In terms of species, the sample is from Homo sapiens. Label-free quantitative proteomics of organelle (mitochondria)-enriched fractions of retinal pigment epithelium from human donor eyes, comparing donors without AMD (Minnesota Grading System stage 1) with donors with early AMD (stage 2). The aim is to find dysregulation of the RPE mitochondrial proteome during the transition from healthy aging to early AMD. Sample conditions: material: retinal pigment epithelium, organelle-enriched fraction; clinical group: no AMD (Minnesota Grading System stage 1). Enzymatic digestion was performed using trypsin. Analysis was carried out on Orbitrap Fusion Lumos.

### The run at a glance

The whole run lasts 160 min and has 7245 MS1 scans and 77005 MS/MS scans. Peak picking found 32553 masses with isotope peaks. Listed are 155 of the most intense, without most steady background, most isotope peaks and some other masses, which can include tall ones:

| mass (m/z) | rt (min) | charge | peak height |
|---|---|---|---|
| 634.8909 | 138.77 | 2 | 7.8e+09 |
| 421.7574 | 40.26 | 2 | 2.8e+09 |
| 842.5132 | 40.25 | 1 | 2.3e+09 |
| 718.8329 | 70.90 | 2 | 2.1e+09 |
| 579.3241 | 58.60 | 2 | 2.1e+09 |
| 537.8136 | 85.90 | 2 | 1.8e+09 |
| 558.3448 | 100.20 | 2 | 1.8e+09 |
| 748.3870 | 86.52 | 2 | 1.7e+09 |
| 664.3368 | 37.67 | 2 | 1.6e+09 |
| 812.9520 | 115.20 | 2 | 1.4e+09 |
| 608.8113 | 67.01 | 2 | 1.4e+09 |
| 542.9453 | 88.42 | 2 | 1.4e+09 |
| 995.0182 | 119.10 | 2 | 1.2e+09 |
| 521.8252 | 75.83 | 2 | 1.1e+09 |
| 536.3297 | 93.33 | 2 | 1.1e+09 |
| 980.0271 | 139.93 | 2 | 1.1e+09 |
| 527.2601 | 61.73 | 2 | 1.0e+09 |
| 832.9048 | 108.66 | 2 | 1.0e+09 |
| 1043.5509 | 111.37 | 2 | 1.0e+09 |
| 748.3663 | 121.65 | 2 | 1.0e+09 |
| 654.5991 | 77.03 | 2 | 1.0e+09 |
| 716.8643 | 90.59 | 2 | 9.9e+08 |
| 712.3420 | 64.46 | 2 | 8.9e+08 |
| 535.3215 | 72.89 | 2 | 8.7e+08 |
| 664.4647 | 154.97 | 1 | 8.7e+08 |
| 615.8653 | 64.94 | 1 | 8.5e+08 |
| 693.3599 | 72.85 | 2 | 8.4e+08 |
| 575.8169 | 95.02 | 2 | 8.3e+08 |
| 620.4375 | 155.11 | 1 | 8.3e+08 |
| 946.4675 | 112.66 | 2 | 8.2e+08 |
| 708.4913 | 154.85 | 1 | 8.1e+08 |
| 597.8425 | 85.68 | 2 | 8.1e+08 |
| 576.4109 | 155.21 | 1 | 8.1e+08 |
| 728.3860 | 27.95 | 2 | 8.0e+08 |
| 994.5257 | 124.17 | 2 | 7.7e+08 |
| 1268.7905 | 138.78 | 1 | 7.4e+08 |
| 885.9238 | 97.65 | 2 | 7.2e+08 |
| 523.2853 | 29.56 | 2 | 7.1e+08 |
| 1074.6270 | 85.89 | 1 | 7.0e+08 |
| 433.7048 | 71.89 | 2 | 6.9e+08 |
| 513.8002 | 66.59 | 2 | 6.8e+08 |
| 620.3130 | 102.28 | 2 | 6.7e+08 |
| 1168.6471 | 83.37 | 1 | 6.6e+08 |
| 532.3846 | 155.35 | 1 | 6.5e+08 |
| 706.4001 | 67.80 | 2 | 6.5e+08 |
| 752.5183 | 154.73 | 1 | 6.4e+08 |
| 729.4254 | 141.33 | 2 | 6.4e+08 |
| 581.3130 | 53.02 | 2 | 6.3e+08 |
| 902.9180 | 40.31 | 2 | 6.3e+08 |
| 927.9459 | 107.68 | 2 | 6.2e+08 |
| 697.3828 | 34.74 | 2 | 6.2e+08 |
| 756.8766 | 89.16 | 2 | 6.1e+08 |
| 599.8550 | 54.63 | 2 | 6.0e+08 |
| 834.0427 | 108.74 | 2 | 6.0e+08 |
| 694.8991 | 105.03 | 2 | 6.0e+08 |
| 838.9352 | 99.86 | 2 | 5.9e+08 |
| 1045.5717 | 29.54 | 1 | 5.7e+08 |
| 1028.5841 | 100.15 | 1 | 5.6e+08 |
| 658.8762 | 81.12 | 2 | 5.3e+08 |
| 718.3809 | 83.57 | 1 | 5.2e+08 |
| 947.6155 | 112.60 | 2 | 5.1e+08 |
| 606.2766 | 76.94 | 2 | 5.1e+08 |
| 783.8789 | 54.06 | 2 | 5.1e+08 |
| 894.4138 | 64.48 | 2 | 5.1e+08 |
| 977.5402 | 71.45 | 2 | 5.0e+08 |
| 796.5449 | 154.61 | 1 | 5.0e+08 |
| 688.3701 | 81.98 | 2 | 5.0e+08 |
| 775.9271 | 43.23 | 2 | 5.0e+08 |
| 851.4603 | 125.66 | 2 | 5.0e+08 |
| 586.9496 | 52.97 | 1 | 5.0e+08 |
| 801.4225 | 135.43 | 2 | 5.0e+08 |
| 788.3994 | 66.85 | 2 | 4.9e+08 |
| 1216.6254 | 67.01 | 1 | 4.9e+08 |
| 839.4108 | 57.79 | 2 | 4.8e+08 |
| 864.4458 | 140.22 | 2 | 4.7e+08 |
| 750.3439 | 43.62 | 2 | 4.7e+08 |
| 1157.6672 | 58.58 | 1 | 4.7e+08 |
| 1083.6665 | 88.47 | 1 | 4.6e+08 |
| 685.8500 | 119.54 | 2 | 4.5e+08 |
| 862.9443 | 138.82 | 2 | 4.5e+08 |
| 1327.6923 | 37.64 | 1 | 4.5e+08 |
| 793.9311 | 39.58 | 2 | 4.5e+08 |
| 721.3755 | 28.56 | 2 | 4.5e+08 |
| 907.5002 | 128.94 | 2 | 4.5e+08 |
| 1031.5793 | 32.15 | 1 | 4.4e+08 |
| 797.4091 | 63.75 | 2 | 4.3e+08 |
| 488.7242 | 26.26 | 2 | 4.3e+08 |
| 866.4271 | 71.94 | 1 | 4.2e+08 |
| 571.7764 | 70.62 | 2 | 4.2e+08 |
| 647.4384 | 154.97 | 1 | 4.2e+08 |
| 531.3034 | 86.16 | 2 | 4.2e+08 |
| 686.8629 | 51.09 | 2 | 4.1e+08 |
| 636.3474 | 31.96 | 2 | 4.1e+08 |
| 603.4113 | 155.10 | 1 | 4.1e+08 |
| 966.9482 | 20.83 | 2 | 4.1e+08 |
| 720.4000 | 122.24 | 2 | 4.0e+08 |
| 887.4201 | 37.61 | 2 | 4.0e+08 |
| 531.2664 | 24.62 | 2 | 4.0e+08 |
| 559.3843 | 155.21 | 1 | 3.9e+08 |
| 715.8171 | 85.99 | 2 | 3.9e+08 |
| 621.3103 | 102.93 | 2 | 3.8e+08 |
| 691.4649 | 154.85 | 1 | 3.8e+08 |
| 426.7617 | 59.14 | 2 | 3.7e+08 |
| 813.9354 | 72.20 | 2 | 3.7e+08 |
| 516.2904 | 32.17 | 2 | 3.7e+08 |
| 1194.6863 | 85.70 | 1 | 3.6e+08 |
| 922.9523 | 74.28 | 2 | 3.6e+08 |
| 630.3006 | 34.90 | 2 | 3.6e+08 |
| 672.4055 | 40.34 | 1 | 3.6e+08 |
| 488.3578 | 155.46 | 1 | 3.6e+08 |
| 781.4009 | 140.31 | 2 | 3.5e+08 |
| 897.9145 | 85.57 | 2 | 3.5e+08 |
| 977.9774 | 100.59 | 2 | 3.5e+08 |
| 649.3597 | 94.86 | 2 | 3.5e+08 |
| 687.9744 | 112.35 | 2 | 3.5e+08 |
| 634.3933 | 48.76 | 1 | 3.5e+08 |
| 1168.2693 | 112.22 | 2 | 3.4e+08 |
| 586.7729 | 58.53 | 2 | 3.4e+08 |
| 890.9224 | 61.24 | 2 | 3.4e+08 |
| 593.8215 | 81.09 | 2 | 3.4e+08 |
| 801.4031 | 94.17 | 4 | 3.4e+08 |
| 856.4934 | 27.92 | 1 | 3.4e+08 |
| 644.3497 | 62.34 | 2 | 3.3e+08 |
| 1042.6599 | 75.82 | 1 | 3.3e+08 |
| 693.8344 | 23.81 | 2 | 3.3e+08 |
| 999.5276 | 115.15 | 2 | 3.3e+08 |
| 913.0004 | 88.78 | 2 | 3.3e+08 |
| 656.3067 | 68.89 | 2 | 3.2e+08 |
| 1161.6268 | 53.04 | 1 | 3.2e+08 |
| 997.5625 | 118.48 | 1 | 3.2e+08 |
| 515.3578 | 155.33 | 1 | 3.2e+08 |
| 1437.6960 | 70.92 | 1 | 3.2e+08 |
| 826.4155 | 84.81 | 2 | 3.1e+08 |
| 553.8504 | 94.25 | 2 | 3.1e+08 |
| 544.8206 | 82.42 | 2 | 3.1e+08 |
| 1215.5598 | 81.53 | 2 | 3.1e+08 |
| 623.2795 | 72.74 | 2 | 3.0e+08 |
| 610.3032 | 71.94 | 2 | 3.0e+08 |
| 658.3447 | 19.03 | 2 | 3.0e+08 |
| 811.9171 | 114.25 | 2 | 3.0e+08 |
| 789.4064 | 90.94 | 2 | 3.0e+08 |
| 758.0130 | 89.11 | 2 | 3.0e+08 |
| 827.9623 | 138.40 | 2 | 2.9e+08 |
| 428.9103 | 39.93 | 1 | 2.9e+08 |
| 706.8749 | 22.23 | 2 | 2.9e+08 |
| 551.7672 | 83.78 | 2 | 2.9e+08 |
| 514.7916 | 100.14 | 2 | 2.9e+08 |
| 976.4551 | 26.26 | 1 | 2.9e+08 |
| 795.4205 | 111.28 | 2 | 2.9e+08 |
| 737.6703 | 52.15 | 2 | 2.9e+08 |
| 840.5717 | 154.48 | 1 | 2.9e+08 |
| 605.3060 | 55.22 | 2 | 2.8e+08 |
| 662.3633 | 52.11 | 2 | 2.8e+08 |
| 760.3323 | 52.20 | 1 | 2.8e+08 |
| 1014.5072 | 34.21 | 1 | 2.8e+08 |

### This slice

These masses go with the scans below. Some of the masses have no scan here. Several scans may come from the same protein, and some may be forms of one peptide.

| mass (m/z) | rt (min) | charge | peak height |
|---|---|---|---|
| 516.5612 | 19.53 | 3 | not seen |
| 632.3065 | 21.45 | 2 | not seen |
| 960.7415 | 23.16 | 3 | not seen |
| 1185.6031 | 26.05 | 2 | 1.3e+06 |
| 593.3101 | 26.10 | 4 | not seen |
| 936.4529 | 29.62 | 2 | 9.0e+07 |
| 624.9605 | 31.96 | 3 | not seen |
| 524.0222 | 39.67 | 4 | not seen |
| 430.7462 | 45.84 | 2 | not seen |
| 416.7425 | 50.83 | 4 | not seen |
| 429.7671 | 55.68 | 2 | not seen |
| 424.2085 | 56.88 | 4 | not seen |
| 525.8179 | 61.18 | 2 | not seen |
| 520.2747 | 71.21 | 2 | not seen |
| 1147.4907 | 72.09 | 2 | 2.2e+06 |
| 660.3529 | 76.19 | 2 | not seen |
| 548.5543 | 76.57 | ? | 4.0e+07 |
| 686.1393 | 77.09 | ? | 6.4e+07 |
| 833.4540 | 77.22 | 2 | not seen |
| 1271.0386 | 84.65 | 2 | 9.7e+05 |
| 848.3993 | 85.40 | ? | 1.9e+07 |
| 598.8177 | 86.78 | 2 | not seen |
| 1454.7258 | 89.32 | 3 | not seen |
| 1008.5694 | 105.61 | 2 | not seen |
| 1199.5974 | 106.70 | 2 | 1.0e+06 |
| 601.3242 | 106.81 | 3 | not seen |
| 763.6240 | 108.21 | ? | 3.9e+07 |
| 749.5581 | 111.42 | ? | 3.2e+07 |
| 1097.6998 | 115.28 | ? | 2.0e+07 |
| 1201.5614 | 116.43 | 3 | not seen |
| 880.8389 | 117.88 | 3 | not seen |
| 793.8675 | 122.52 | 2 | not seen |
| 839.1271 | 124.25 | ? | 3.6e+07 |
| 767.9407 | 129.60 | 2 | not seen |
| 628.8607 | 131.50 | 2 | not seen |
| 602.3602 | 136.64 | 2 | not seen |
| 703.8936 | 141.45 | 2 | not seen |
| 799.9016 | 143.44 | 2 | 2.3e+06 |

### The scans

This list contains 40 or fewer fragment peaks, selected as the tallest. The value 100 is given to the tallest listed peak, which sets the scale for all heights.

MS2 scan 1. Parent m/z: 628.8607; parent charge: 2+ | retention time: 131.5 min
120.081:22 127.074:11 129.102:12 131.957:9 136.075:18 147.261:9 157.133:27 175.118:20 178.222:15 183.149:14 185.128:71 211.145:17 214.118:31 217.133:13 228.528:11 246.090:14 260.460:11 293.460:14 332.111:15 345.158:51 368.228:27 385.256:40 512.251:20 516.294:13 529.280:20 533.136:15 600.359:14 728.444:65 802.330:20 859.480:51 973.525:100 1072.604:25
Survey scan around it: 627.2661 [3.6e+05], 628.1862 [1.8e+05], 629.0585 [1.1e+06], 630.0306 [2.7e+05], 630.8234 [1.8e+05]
Interpreted peaks: 973.525 y8 | 185.128 b2 | 728.444 y6 | 345.158 internal VNM | 859.480 y7 | 385.256 y3 | 214.118 internal VN | 368.228 y3-NH3 | 157.133 a2 | 1072.604 y9 | 120.081 Imm-F | 512.251 b5-NH3 | 529.280 b5 | 246.090 internal NM
Best candidate: LAVNMVPFPRL
Confidence: 0.99
Source protein: Tubulin beta-4B chain (TUBB4B, P68371) (or a close relative)

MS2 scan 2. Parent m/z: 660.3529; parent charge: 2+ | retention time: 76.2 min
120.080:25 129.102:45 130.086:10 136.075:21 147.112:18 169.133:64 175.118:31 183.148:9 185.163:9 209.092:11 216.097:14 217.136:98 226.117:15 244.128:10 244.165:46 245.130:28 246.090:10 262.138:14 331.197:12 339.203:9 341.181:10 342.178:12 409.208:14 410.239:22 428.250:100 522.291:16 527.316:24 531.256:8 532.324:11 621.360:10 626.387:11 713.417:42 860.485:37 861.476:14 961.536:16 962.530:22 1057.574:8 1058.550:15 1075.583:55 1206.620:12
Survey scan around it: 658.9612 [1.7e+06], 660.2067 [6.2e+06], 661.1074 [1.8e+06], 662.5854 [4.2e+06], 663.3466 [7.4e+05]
Interpreted peaks: 428.250 y4 | 217.136 a2 | 1075.583 y10 | 244.165 y2 | 129.102 y1-H2O | 713.417 y7 | 860.485 y8 | 245.130 b2 | 120.080 Imm-F | 527.316 y5 | 410.239 y4-H2O | 147.112 y1 | 961.536 y9 | 216.097 internal NT | 331.197 y3 | 1206.620 y11 | 626.387 y6 | 246.090 internal MN | 130.086 y1-NH3 | 1057.574 y10-H2O
Best candidate: IMNTFSVVPSPK
Confidence: 0.99
Source protein: Tubulin beta-4B chain (TUBB4B, P68371) (or a close relative)
Likely also present: DKLNNLVLFDK (2+), giving 244.128 b2 | 262.138 y2 | 409.208 y3 | 522.291 y4 | 621.360 y5 | 962.530 y8

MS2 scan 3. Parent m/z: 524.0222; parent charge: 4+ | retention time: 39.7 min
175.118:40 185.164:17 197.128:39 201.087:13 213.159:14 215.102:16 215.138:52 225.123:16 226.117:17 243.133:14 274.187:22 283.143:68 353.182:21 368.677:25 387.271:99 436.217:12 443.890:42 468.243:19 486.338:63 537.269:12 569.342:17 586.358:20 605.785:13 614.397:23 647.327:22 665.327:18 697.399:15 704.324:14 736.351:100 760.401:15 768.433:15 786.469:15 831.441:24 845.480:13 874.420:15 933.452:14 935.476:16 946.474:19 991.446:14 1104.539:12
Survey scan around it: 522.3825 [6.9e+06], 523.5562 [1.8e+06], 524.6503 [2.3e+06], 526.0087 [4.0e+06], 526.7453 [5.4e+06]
Interpreted peaks: 175.118 y1 | 569.342 b5 | 768.433 b7 | 874.420 y8 | 697.399 b6 | 704.324 y6
Best candidate: LRGIEQAVQSHAVAEEEAR
Confidence: 0.90
Source protein: MICOS complex subunit MIC60 (IMMT, Q16891)

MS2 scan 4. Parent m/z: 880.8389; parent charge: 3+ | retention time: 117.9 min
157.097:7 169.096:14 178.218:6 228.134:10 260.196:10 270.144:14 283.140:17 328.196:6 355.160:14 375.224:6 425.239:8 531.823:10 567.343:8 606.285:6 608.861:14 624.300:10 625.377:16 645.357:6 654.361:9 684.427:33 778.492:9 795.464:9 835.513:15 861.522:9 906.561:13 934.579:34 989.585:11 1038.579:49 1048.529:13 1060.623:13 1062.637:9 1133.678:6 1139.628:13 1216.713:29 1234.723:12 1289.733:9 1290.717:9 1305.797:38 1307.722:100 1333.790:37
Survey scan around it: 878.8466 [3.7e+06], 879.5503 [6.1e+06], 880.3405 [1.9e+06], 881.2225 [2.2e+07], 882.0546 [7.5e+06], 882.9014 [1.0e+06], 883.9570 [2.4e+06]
Interpreted peaks: 1307.722 y12 | 1038.579 y9 | 1305.797 a14 | 1333.790 b14 | 934.579 b10 | 684.427 y6 | 1216.713 b13-H2O | 625.377 b7 | 835.513 b9 | 169.096 internal PA | 270.144 internal PAT | 608.861 b13-H2O^2 | 355.160 internal PEQ | 1139.628 y10 | 1234.723 b13 | 531.823 b11^2 | 228.134 b3 | 260.196 y2 | 624.300 internal PATPEQ | 1062.637 b11 | 795.464 y7-NH3 | 654.361 y12^2 | 425.239 internal PVLD | 567.343 b12^2 | 157.097 b2 | 375.224 y3 | 645.357 y12-H2O^2 | 1133.678 b12
Best candidate: GVAGALRPLVQATVPATPEQPVLDLK
Confidence: 0.99
Source protein: Cytochrome b-c1 complex subunit Rieske, mitochondrial (UQCRFS1, P47985) (or a close relative)

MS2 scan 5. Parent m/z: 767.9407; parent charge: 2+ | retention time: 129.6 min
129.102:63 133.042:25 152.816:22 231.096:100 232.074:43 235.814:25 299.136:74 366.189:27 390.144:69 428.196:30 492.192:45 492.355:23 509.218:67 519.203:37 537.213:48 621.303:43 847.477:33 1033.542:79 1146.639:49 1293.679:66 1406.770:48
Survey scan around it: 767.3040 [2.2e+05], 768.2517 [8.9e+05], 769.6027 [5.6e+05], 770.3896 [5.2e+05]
Interpreted peaks: 1033.542 y8 | 1293.679 y10 | 1146.639 y9 | 1406.770 y11 | 621.303 y4 | 847.477 y6
Best candidate: KLFLGELIYPWR
Confidence: 0.99
Source protein: Isoform 2 of Phosphatidylinositol N-acetylglucosaminyltransferase subunit Q (PIGQ, Q9BRB3-2)

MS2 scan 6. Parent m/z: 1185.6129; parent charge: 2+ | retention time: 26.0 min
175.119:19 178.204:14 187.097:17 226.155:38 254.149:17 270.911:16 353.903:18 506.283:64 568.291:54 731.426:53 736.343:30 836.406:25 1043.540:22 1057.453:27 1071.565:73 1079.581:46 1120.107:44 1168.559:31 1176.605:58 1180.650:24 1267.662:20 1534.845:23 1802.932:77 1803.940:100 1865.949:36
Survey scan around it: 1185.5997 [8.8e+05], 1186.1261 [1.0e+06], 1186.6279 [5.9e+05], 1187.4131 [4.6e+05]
Interpreted peaks: 1803.940 y19+i | 1802.932 y19 | 1071.565 y23^2 | 506.283 y4 | 1176.605 parent-H2O^2 | 568.291 b6 | 731.426 y6 | 1079.581 y10 | 1120.107 y24^2 | 226.155 internal PK | 836.406 b10 | 1180.650 y11 | 1534.845 y15 | 1267.662 y12 | 175.119 y1
Best candidate: MPGGPKPGGGPGLSTPGGHPKPPHR
Confidence: 0.90
Source protein: Splicing factor, proline- and glutamine-rich (SFPQ, P23246)

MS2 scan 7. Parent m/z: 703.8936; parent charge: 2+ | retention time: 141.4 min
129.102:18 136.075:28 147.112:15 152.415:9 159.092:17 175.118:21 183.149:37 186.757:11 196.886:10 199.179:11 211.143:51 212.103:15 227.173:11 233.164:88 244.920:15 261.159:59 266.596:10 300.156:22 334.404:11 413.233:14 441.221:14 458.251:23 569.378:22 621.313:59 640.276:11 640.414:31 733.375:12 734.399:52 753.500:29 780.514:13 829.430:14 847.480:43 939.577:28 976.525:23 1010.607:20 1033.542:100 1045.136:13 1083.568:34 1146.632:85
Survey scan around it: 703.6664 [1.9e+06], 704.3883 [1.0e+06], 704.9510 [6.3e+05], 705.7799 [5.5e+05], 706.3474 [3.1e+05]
Compared with scan 5, this peptide measures about 128.09 Da lighter. Recurring here: that scan's y4, y6, y8 and y9.
Interpreted peaks: 1033.542 y8 | 233.164 a2 | 1146.632 y9 | 621.313 y4 | 261.159 b2 | 734.399 y5 | 847.480 y6 | 136.075 Imm-Y | 976.525 y7 | 458.251 y3 | 300.156 internal LGE | 175.118 y1 | 159.092 Imm-W | 441.221 y3-NH3 | 199.179 internal LI-CO | 227.173 internal LI
Best candidate: LFLGELIYPWR
Confidence: 0.99
Source protein: Isoform 2 of Phosphatidylinositol N-acetylglucosaminyltransferase subunit Q (PIGQ, Q9BRB3-2)

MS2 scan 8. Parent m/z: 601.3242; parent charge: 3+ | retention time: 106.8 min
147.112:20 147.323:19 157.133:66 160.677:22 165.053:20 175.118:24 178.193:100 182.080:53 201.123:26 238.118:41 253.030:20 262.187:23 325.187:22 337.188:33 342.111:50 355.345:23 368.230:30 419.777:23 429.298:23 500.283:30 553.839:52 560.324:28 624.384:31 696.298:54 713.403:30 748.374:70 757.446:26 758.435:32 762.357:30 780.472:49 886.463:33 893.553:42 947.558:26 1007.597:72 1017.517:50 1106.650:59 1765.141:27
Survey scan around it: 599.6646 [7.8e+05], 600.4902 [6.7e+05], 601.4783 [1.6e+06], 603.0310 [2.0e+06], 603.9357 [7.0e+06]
Interpreted peaks: 1007.597 b10 | 1106.650 b11 | 696.298 y6 | 182.080 y1 | 553.839 b11^2 | 342.111 y2 | 780.472 b8 | 893.553 b9 | 624.384 b6 | 175.118 b3-H2O^2
Best candidate: RPLVASVGLNVPASVC(+57.02)Y
Confidence: 0.90
Source protein: Cytochrome b-c1 complex subunit Rieske, mitochondrial (UQCRFS1, P47985) (or a close relative)

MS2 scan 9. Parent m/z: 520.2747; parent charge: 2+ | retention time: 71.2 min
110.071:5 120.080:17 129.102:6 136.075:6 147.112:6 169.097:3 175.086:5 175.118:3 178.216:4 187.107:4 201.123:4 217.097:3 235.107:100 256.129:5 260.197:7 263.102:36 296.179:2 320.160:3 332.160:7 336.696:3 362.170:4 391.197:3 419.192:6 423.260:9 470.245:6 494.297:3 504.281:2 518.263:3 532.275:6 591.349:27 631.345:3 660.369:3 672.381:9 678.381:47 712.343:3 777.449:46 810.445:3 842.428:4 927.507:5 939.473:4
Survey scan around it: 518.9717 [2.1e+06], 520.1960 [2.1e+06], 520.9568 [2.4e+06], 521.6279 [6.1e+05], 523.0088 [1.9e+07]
Interpreted peaks: 235.107 a2 | 678.381 y6 | 777.449 y7 | 263.102 b2 | 591.349 y5 | 120.080 Imm-F | 423.260 y3 | 260.197 y2 | 332.160 internal PAY | 419.192 internal SPAY | 136.075 Imm-Y | 147.112 y1 | 129.102 y1-H2O | 256.129 internal SPA | 187.107 internal VS | 362.170 b3 | 494.297 y4 | 660.369 y6-H2O | 169.097 internal PA | 296.179 y5^2
Best candidate: DFVSPAYLK
Confidence: 0.99
Source protein: Glycerophosphodiester phosphodiesterase 1 (GDE1, Q9NZC3)

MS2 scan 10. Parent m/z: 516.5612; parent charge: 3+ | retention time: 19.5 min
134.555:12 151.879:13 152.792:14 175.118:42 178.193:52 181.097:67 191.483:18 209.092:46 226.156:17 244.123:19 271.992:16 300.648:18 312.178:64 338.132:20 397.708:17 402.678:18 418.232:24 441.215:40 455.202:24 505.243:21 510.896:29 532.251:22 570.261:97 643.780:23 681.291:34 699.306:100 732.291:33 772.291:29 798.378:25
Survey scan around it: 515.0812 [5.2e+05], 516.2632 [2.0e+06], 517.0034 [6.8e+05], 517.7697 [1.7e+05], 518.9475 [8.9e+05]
Interpreted peaks: 699.306 y5 | 570.261 y4 | 312.178 y2 | 209.092 b2-H2O | 175.118 y1 | 441.215 y3 | 681.291 y5-H2O | 732.291 b6-H2O | 510.896 parent-NH3^3 | 798.378 y6 | 455.202 y7-NH3^2 | 532.251 y8^2 | 338.132 b3-H2O
Best candidate: EPEEHQVEEEHR
Confidence: 0.99
Source protein: Golgi integral membrane protein 4 (GOLIM4, O00461)

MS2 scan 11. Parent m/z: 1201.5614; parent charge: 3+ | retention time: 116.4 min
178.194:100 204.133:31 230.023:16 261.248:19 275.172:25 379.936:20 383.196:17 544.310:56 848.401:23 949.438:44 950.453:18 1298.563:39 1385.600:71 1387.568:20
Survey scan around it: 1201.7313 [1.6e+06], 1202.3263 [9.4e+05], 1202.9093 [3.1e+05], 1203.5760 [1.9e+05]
Interpreted peaks: 1385.600 y14 | 544.310 y6 | 949.438 y10 | 1298.563 y13 | 204.133 y2 | 275.172 y3 | 848.401 y9 | 383.196 b4-H2O
Best candidate: EGITGPPADSSKPIGPDDAIDALSSDFTC(+57.02)GSPTAAGK
Confidence: 0.60
Source protein: Calpastatin (CAST, P20810), if the peptide is right

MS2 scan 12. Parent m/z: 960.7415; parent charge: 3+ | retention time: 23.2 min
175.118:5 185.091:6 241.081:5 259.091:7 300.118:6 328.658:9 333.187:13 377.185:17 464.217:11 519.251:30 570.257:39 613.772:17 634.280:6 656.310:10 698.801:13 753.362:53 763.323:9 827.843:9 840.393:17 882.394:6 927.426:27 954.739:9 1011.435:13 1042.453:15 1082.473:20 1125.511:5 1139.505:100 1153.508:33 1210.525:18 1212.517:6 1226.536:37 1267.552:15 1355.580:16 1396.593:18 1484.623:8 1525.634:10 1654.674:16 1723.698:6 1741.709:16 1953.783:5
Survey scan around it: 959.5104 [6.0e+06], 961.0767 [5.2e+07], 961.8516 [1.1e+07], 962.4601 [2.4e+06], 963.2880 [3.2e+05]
Interpreted peaks: 1139.505 y11 | 570.257 y11^2 | 1226.536 y12 | 1153.508 b11 | 519.251 y5 | 927.426 y9 | 1082.473 b10 | 1396.593 b14 | 1210.525 b12 | 613.772 y12^2 | 840.393 y8 | 1741.709 b17 | 1355.580 y13 | 1654.674 b16 | 1267.552 b13 | 1042.453 y10 | 1011.435 b9 | 333.187 y3 | 698.801 b14^2 | 464.217 y9^2 | 1525.634 b15 | 656.310 y6 | 763.323 b15^2 | 954.739 parent-H2O^3 | 827.843 b16^2 | 328.658 y6^2 | 1484.623 y14 | 259.091 internal EE | 634.280 b13^2 | 882.394 b8 | 300.118 internal SPD | 185.091 b2 | 1723.698 b17-H2O | 1125.511 a11 | 241.081 internal EE-H2O | 175.118 y1 | 1953.783 b19
Best candidate: SPEGPREEEAAGGEEESPDSSPHGEASR
Confidence: 0.99
Source protein: Chloride intracellular channel protein 6 (CLIC6, Q96NY7)

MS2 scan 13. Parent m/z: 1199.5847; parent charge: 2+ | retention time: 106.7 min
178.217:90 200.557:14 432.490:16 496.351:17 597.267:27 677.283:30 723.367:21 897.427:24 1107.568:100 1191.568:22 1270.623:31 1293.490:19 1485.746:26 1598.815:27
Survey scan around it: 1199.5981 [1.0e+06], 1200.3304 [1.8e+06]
Interpreted peaks: 1107.568 y11 | 1270.623 y12 | 1598.815 y15 | 597.267 b6-NH3 | 1485.746 y14 | 897.427 y9 | 723.367 y7
Best candidate: QQATQGWINTYPLSSGMSTISK
Confidence: 0.90
Source protein: Phosphatidylinositol 4-kinase alpha (PI4KA, P42356)

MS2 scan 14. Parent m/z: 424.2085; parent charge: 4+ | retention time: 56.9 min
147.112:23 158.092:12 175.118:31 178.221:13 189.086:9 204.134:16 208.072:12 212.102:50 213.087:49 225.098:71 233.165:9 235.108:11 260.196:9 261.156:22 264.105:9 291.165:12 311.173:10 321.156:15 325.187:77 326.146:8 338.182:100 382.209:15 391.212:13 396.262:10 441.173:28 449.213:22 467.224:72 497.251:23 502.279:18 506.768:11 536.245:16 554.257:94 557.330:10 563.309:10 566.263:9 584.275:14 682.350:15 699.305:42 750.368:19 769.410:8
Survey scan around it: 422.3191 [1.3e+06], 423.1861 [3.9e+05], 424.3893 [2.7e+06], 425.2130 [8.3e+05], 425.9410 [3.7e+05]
Interpreted peaks: 338.182 y2 | 554.257 b5 | 467.224 y3 | 225.098 b2 | 213.087 internal PD | 175.118 y1 | 441.173 b4 | 497.251 b9^2 | 449.213 y3-H2O | 536.245 b5-H2O | 382.209 b7-H2O^2 | 321.156 y2-NH3 | 682.350 b6 | 391.212 b7^2 | 158.092 y1-NH3 | 235.108 internal FS | 326.146 b3
Best candidate: SHTDIKVPDFSEYR
Confidence: 0.99
Source protein: Cytochrome b-c1 complex subunit Rieske, mitochondrial (UQCRFS1, P47985) (or a close relative)

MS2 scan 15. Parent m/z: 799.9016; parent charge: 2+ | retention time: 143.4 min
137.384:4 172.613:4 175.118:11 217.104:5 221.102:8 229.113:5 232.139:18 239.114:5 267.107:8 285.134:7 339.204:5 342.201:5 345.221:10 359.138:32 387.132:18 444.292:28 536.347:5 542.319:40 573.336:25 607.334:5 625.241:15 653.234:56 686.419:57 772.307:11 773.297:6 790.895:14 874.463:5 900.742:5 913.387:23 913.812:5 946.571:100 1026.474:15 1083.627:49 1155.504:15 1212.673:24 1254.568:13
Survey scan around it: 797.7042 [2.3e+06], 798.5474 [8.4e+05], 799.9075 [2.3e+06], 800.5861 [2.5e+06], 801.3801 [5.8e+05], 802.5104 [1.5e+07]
Interpreted peaks: 946.571 y8 | 686.419 y6 | 653.234 b6 | 1083.627 y9 | 542.319 y9^2 | 359.138 a4 | 444.292 y4 | 573.336 y5 | 1212.673 y10 | 913.387 b8 | 387.132 b4 | 232.139 y2 | 1155.504 b10 | 1026.474 b9 | 625.241 a6 | 790.895 parent-H2O^2 | 1254.568 b11 | 175.118 y1 | 345.221 y3 | 267.107 internal EH | 285.134 internal HF | 342.201 internal LEV | 239.114 internal EH-CO
Best candidate: C(+39.99)SGVEHFILEVIGR
Confidence: 0.70
Source protein: Protein O-glucosyltransferase 1 (POGLUT1, Q8NBL1), if the peptide is right

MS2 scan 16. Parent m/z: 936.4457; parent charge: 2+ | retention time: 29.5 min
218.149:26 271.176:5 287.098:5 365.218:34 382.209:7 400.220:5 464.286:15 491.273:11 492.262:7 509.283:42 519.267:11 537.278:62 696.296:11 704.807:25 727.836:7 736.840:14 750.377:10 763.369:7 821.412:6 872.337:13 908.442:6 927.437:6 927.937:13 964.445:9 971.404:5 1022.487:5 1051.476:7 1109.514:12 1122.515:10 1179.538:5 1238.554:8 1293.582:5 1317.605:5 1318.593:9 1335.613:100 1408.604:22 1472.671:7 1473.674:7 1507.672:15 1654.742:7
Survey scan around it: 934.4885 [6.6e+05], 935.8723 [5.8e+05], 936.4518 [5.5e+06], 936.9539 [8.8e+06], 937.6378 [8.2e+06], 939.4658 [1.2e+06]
Interpreted peaks: 1335.613 y13 | 537.278 b5 | 509.283 a5 | 365.218 y3 | 218.149 y2 | 704.807 b14^2 | 1408.604 b14 | 464.286 y4 | 1507.672 b15 | 736.840 y14^2 | 927.937 parent-NH3^2 | 1109.514 y11 | 696.296 b14-NH3^2 | 519.267 b5-H2O | 750.377 y7 | 1122.515 b11 | 1318.593 y13-NH3 | 964.445 b9 | 1238.554 y12 | 1473.674 y14+i | 1051.476 b10 | 382.209 b4-H2O | 1654.742 b16 | 1472.671 y14 | 727.836 y14-H2O^2 | 763.369 b7 | 927.437 parent-H2O^2 | 821.412 y8 | 908.442 y9 | 400.220 b4 | 1317.605 y13-H2O | 1179.538 b12 | 287.098 internal GND | 1293.582 b13 | 1022.487 y10
Best candidate: LGTQHPESNSAGNDVFAK
Confidence: 0.99
Source protein: Chloride intracellular channel protein 6 (CLIC6, Q96NY7)

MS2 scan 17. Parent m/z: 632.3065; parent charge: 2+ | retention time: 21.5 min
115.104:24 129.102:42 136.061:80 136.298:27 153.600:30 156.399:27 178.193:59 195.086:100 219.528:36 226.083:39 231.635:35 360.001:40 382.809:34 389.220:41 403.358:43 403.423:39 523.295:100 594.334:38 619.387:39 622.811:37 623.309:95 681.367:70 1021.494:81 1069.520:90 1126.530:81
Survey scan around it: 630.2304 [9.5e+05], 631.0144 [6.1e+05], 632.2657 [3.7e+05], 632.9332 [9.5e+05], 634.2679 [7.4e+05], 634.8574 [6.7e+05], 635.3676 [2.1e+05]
Interpreted peaks: 523.295 y5 | 195.086 b2 | 623.309 parent-H2O^2 | 1069.520 y11 | 1126.530 y12 | 681.367 y7 | 594.334 y6
Best candidate: HGSSVDSAPPPGR
Confidence: 0.90
Source protein: NLR family member X1 (NLRX1, Q86UT6)

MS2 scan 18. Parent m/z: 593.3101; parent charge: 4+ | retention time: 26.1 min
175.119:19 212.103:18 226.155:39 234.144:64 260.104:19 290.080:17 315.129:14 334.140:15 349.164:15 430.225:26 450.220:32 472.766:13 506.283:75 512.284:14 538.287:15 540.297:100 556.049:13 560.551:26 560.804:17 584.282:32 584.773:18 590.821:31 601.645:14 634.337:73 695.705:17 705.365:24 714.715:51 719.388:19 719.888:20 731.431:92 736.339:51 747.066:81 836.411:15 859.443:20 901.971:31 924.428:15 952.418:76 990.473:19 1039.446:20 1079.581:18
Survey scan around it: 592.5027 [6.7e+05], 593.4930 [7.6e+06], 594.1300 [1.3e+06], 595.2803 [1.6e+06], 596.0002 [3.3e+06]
The same neutral mass as scan 6, in a different charge state and at about the same time. Shared peaks include that scan's b10, y1, y4, y6 and y10.
Interpreted peaks: 540.297 y10^2 | 731.431 y6 | 747.066 y24^3 | 506.283 y4 | 634.337 y12^2 | 714.715 y23^3 | 226.155 internal PK | 901.971 y19^2 | 590.821 y11^2 | 560.551 y24^4 | 719.888 y14^2+i | 175.119 y1 | 990.473 b12 | 719.388 y14^2 | 212.103 internal PGG | 1079.581 y10 | 695.705 y22^3 | 560.804 y24^4+i | 349.164 internal PGGH | 836.411 b10 | 512.284 y15^3 | 601.645 y19^3
Best candidate: MPGGPKPGGGPGLSTPGGHPKPPHR
Confidence: 0.99
Source protein: Splicing factor, proline- and glutamine-rich (SFPQ, P23246)
Likely also present: RFPGYDSESK (2+), giving 234.144 y2 | 450.220 y4 | 736.339 b6 | 952.418 b8 | 1039.446 b9

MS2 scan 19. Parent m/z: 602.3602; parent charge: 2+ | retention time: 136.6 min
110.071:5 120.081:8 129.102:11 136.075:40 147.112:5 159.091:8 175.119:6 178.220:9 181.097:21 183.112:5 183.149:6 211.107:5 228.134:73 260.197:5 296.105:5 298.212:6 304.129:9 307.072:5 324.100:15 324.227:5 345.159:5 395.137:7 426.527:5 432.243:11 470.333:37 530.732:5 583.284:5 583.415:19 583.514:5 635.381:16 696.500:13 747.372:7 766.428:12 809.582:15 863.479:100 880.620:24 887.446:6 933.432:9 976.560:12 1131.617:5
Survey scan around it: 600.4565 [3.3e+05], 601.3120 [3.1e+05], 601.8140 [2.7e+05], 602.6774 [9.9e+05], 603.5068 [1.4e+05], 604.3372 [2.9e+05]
Interpreted peaks: 136.075 Imm-Y | 470.333 y4 | 880.620 y8 | 583.415 y5 | 324.100 b2 | 809.582 y7 | 696.500 y6 | 129.102 y1-H2O | 395.137 b3 | 298.212 internal ALL | 345.159 internal C(+57.02)AL | 147.112 y1 | 324.227 internal LLP | 296.105 a2 | 260.197 y2
Best candidate: YC(+57.02)ALLLPLLK
Confidence: 0.99
Source protein: Translation initiation factor eIF2B subunit epsilon (EIF2B5, Q13144)

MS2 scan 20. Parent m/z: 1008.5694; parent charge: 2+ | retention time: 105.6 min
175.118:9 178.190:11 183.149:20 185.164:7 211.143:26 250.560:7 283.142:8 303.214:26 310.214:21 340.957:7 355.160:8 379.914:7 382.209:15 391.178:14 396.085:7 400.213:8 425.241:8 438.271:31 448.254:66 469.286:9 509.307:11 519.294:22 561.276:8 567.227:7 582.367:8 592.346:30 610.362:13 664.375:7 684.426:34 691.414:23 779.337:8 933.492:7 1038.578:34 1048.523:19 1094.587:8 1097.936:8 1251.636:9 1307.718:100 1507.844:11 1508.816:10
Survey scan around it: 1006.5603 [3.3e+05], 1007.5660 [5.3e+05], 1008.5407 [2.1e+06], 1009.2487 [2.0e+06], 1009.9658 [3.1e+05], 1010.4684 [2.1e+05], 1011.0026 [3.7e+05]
Relative to scan 4, the neutral mass is about 624.37 Da lighter. Recurring here: scan 4's y6, y9 and y12. Shifted by that mass: that scan's b9 to 211.143 (b2 here), b10 to 310.214 (b3 here), b11 to 438.271 (b4 here), b12 to 509.307 (b5 here), b13 to 610.362 (b6 here).
Interpreted peaks: 1307.718 y12 | 1038.578 y9 | 684.426 y6 | 438.271 b4 | 592.346 b6-H2O | 211.143 b2 | 691.414 b7-H2O | 310.214 b3 | 183.149 a2 | 610.362 b6 | 1507.844 y14 | 509.307 b5 | 355.160 internal PEQ | 425.241 internal PVLD
Best candidate: PLVQATVPATPEQPVLDLK
Confidence: 0.90
Source protein: Cytochrome b-c1 complex subunit Rieske, mitochondrial (UQCRFS1, P47985) (or a close relative)

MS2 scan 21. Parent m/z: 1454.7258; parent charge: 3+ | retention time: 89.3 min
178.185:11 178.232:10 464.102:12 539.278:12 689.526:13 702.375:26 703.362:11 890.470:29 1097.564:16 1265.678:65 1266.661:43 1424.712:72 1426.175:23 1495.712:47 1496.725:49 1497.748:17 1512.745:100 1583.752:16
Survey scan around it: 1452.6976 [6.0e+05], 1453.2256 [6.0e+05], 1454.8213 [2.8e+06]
Interpreted peaks: 1512.745 y28^2 | 890.470 b8 | 703.362 y12^2
Best candidate: FNLDLSTVTQAFLKNSGELEATSAFLASGQRADGYPIWSR isolated at M+1
Confidence: 0.15
Not ruled out: FNLDLSTVTQAFLKN(+0.98)SGELEATSAFLASGQRADGYPIWSR (0.15); FN(+0.98)LDLSTVTQAFLKNSGELEATSAFLASGQRADGYPIWSR (0.10); QTRPVQSWLC(+57.02)DPDAMEQGETPLTM(+15.99)LQSQVPNIVKALHK (0.10)
Source protein: Telomeric repeat-binding factor 2-interacting protein 1 (TERF2IP, Q9NYB0), if the peptide is right

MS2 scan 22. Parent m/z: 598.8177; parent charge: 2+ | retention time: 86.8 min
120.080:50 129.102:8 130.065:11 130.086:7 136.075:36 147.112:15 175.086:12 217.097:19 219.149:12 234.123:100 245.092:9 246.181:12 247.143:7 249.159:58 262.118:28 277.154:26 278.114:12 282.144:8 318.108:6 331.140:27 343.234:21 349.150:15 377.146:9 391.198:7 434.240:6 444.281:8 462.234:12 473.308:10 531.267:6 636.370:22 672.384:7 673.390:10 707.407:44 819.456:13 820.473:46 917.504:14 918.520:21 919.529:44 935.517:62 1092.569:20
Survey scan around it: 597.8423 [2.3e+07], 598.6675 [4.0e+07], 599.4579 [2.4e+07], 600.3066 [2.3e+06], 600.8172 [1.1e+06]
Interpreted peaks: 120.080 Imm-F | 919.529 y9 | 136.075 Imm-Y | 277.154 y2-NH3 | 147.112 y1 | 278.114 b2 | 462.234 b4 | 129.102 y1-H2O | 130.086 y1-NH3 | 391.198 b3 | 434.240 a4
Best candidate: NYIASSGPLFK
Confidence: 0.90
Source protein: Anoctamin-3 (ANO3, Q9BYT9)

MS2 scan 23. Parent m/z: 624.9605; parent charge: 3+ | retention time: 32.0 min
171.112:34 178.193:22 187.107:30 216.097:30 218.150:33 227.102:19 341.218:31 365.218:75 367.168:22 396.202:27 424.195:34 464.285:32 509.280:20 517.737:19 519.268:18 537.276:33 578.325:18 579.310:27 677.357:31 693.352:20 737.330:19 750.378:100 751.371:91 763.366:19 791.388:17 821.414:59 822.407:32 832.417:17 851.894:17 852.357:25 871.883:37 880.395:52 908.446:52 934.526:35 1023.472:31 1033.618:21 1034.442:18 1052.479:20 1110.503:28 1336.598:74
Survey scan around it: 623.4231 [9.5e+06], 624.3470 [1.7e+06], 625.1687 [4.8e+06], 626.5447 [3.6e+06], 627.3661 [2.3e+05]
Compared with scan 16, the neutral mass is about 0.98 Da heavier. The peaks in common include that scan's b5, b7, y2, y3, y4, y7, y8 and y9. Moved by the same mass, divided by the ion's charge: scan 16's y10 to 1023.472, y11 to 1110.503, y13 to 1336.598, y14^2 to 737.330.
Interpreted peaks: 750.378 y7 | 365.218 y3 | 1336.598 y13 | 821.414 y8 | 880.395 y17^2 | 908.446 y9 | 871.883 y17-NH3^2 | 424.195 internal GTQH | 171.112 b2 | 218.150 y2 | 537.276 b5 | 464.285 y4 | 1023.472 y10 | 216.097 internal SAG | 1110.503 y11 | 579.310 y5 | 509.280 a5 | 693.352 y6 | 763.366 b7 | 227.102 internal PE | 737.330 y14^2 | 1034.442 b10-H2O | 519.268 b5-H2O | 851.894 y16^2
Best candidate: LGTQHPESN(+0.98)SAGNDVFAK
Confidence: 0.99
Source protein: Chloride intracellular channel protein 6 (CLIC6, Q96NY7)

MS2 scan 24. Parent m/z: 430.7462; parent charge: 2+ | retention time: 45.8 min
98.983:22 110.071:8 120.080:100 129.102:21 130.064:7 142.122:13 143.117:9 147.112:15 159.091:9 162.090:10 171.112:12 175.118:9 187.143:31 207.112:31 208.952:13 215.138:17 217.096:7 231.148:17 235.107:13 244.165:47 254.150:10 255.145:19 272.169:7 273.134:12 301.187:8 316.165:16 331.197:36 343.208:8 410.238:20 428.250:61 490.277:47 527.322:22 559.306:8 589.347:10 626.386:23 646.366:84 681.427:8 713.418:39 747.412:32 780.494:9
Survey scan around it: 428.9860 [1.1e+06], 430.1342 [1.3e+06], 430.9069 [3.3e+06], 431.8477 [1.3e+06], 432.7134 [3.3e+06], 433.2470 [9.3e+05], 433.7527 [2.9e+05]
Against scan 2, the neutral mass is about 459.21 Da lighter. The peaks in common include that scan's y1, y2, y3, y4, y5, y6 and y7.
Interpreted peaks: 120.080 Imm-F | 428.250 y4 | 244.165 y2 | 713.418 y7 | 331.197 y3 | 207.112 a2 | 626.386 y6 | 527.322 y5 | 129.102 y1-H2O | 410.238 y4-H2O | 316.165 b3-H2O | 147.112 y1 | 235.107 b2 | 217.096 b2-H2O
Best candidate: FSVVPSPK
Confidence: 0.99
Source protein: Tubulin beta-4B chain (TUBB4B, P68371) (or a close relative)

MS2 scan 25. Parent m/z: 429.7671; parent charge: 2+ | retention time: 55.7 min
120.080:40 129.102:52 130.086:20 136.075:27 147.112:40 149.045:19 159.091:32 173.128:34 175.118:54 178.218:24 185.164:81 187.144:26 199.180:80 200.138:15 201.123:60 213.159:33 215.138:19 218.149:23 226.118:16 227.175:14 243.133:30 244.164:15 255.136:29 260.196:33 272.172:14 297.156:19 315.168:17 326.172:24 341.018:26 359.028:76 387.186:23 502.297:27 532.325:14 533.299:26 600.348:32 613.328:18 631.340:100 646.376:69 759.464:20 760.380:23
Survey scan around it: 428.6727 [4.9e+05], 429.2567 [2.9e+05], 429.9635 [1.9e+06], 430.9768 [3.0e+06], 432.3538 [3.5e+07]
Interpreted peaks: 185.164 a2 | 646.376 y6 | 129.102 y1-H2O | 147.112 y1 | 260.196 y2 | 213.159 b2 | 387.186 internal LSAD | 759.464 y7 | 130.086 y1-NH3
Best candidate: VLLSADLK
Confidence: 0.99
Source protein: Sodium-independent sulfate anion transporter (SLC26A11, Q86WA9)

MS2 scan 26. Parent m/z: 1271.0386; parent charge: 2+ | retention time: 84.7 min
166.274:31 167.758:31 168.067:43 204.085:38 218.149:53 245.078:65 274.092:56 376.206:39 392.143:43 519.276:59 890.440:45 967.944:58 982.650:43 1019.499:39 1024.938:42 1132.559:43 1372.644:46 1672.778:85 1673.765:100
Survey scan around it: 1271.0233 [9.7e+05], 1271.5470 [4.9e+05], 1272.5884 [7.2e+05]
Interpreted peaks: 1672.778 y15 | 245.078 b2 | 519.276 y5 | 218.149 y2 | 1372.644 y12-NH3 | 890.440 y8 | 1132.559 y10 | 392.143 b3 | 1024.938 y18^2 | 1019.499 y9
Best candidate: DEFTN(+0.98)TC(+57.02)PADQEIEHAYSDVAK
Confidence: 0.75
Not ruled out: DEFTNTC(+57.02)PADQ(+0.98)EIEHAYSDVAK (0.10)
Source protein: Chloride intracellular channel protein 6 (CLIC6, Q96NY7)

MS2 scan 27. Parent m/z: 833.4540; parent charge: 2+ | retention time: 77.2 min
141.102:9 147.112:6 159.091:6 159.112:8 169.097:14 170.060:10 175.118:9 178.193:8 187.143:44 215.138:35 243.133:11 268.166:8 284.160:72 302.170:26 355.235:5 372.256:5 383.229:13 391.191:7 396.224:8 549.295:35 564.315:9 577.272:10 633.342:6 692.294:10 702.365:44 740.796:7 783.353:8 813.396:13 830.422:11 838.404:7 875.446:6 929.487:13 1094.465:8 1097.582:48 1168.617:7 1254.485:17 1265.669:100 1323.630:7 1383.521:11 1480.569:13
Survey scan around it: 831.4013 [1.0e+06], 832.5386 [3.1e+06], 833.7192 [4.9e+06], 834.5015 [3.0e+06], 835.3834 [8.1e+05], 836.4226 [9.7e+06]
Interpreted peaks: 1265.669 y12 | 284.160 b3-H2O | 1097.582 y10 | 702.365 y6 | 187.143 a2 | 215.138 b2 | 549.295 y10^2 | 302.170 b3 | 169.097 internal PA | 929.487 y8 | 813.396 y7-NH3 | 383.229 b4-H2O | 830.422 y7 | 141.102 internal PA-CO | 564.315 internal PAPAVQ | 396.224 internal PAVQ | 268.166 internal VPA | 1168.617 y11 | 147.112 y1 | 633.342 y12^2
Best candidate: TLSVPAPAVQPEESLK
Confidence: 0.99
Source protein: MICOS complex subunit MIC60 (IMMT, Q16891)

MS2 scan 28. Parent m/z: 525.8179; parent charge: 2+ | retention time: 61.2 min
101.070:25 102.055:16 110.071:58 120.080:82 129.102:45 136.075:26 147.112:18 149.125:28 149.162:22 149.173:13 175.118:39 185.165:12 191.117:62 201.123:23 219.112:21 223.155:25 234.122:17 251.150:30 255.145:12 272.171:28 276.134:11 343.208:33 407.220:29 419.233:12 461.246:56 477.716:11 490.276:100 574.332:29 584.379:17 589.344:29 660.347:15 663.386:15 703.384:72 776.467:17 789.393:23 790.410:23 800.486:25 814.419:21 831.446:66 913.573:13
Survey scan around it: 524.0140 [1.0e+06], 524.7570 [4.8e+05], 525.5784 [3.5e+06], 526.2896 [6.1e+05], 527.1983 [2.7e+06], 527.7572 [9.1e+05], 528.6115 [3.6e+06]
Interpreted peaks: 110.071 Imm-H | 129.102 y1-H2O | 251.150 b2 | 800.486 y7 | 101.070 Imm-Q | 223.155 a2 | 147.112 y1 | 776.467 b7 | 102.055 Imm-E | 663.386 b6 | 913.573 y8
Best candidate: HLLEGLLQK
Confidence: 0.98
Source protein: Serine/threonine-protein kinase Sgk1 (SGK1, O00141)

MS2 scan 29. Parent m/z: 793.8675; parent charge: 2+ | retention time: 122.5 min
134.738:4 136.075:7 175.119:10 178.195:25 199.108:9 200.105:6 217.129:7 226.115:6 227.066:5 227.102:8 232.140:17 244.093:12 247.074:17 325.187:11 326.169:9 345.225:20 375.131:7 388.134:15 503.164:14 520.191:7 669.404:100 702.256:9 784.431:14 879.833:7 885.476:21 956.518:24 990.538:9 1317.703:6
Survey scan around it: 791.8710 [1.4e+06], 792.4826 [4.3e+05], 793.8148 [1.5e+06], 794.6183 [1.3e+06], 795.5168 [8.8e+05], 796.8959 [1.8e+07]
Interpreted peaks: 669.404 y6 | 956.518 y9 | 885.476 y8 | 345.225 y3 | 232.140 y2 | 247.074 internal MD | 388.134 b3 | 503.164 b4 | 784.431 y7 | 244.093 internal DQ | 325.187 internal PNI | 175.119 y1 | 702.256 b6 | 375.131 internal MDQ | 200.105 internal QA
Best candidate: C(+39.99)LMDQATDPNILGR
Confidence: 0.70
Source protein: DNA-dependent protein kinase catalytic subunit (PRKDC, P78527), if the peptide is right

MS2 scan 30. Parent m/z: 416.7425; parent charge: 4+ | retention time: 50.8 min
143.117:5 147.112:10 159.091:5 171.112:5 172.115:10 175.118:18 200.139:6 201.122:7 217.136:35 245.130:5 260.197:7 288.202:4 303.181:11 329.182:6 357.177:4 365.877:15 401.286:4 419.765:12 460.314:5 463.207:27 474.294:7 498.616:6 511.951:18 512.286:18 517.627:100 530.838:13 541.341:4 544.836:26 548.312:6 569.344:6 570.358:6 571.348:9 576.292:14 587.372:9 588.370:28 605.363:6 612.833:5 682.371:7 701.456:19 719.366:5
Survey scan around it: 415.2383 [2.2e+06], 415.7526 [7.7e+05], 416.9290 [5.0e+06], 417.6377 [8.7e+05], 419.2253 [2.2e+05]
Interpreted peaks: 517.627 y12^3 | 463.207 y3 | 544.836 b9^2 | 175.118 y1 | 365.877 y8^3 | 576.292 y4 | 419.765 b7^2 | 682.371 y10-NH3^2 | 569.344 b5 | 548.312 y8^2 | 498.616 y11^3 | 612.833 y9^2 | 143.117 a2 | 171.112 b2 | 541.341 a5 | 357.177 y5^2
Best candidate: LGLREIRIHLC(+57.02)QR
Confidence: 0.99
Source protein: NADH dehydrogenase [ubiquinone] 1 alpha subcomplex subunit 2 (NDUFA2, O43678)

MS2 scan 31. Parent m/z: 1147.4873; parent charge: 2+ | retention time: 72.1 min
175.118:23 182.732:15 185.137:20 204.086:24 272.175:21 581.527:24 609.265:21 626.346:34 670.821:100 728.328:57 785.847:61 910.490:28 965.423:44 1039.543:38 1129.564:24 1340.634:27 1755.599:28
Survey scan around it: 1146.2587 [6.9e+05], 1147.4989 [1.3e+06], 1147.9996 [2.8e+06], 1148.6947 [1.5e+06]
Interpreted peaks: 670.821 y12^2 | 785.847 y14^2 | 728.328 y13^2 | 965.423 y17^2 | 1039.543 y9 | 626.346 y5 | 910.490 y8 | 1340.634 y12 | 175.118 y1 | 609.265 b5
Best candidate: SYNPFDDDGEDEGARPAPWR
Confidence: 0.90
Source protein: Synaptosomal-associated protein 29 (SNAP29, O95721)

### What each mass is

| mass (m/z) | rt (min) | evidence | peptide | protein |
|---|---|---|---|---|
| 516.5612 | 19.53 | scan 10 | EPEEHQVEEEHR | GOLIM4 |
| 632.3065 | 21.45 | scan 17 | HGSSVDSAPPPGR | NLRX1 |
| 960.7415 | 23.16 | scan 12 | SPEGPREEEAAGGEEESPDSSPHGEASR | CLIC6 |
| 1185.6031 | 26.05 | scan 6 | MPGGPKPGGGPGLSTPGGHPKPPHR | SFPQ |
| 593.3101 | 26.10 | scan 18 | MPGGPKPGGGPGLSTPGGHPKPPHR | SFPQ |
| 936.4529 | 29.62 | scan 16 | LGTQHPESNSAGNDVFAK | CLIC6 |
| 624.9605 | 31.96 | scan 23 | LGTQHPESN(+0.98)SAGNDVFAK | CLIC6 |
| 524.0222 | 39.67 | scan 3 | LRGIEQAVQSHAVAEEEAR | IMMT |
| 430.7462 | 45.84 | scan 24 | FSVVPSPK | TUBB4B (or a close relative) |
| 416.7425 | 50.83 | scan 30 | LGLREIRIHLC(+57.02)QR | NDUFA2 |
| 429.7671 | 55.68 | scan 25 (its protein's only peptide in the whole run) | VLLSADLK | SLC26A11 (rests on one peptide) |
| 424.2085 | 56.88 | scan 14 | SHTDIKVPDFSEYR | UQCRFS1 (or a close relative) |
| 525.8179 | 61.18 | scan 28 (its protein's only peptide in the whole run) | HLLEGLLQK | SGK1 (rests on one peptide) |
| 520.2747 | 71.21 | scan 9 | DFVSPAYLK | GDE1 |
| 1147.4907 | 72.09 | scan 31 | SYNPFDDDGEDEGARPAPWR | SNAP29 |
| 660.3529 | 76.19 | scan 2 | IMNTFSVVPSPK | TUBB4B (or a close relative) |
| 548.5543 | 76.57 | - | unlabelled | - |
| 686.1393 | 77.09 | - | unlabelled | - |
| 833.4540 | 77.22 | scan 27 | TLSVPAPAVQPEESLK | IMMT |
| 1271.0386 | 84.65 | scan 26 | DEFTN(+0.98)TC(+57.02)PADQEIEHAYSDVAK (site uncertain) | CLIC6 |
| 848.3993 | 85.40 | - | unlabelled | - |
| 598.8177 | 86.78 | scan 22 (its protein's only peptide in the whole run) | NYIASSGPLFK | ANO3 (rests on one peptide) |
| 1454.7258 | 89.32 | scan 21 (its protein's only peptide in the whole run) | FNLDLSTVTQAFLKNSGELEATSAFLASGQRADGYPIWSR isolated at M+1 (only a guess) | TERF2IP, if the peptide is right (rests on one peptide) |
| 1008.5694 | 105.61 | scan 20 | PLVQATVPATPEQPVLDLK | UQCRFS1 (or a close relative) |
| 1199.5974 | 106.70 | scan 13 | QQATQGWINTYPLSSGMSTISK | PI4KA |
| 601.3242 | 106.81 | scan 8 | RPLVASVGLNVPASVC(+57.02)Y | UQCRFS1 (or a close relative) |
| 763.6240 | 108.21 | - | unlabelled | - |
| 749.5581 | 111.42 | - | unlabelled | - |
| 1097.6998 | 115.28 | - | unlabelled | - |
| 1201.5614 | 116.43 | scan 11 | EGITGPPADSSKPIGPDDAIDALSSDFTC(+57.02)GSPTAAGK (uncertain) | CAST, if the peptide is right |
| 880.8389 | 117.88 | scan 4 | GVAGALRPLVQATVPATPEQPVLDLK | UQCRFS1 (or a close relative) |
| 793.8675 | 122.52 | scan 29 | C(+39.99)LMDQATDPNILGR (uncertain) | PRKDC, if the peptide is right |
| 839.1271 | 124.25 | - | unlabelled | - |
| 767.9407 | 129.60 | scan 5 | KLFLGELIYPWR | PIGQ |
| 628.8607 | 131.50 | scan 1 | LAVNMVPFPRL | TUBB4B (or a close relative) |
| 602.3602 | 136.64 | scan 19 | YC(+57.02)ALLLPLLK | EIF2B5 |
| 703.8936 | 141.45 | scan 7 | LFLGELIYPWR | PIGQ |
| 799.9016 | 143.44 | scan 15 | C(+39.99)SGVEHFILEVIGR (uncertain) | POGLUT1, if the peptide is right |

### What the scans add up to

- Scans 1, 2 and 24: 3 peptides of Tubulin beta-4B chain (TUBB4B, P68371). These scans cover residues 163-174 and 253-263 of its 445 residues. Each could also come from a close relative.
- Scans 3 and 27: 2 peptides of MICOS complex subunit MIC60 (IMMT, Q16891). These scans cover residues 155-170 and 546-564 of its 758 residues.
- Scans 4, 8, 14 and 20: 4 peptides of Cytochrome b-c1 complex subunit Rieske, mitochondrial (UQCRFS1, P47985). These scans cover residues 21-46 and 62-92 of its 274 residues. Each could also come from a close relative.
- Scans 5 and 7: 2 peptides of Isoform 2 of Phosphatidylinositol N-acetylglucosaminyltransferase subunit Q (PIGQ, Q9BRB3-2). These scans cover residues 563-574 of its 581 residues.
- Scans 12, 16, 23 and 26: 3 peptides of Chloride intracellular channel protein 6 (CLIC6, Q96NY7). These scans cover residues 377-404, 559-576 and 680-701 of its 704 residues.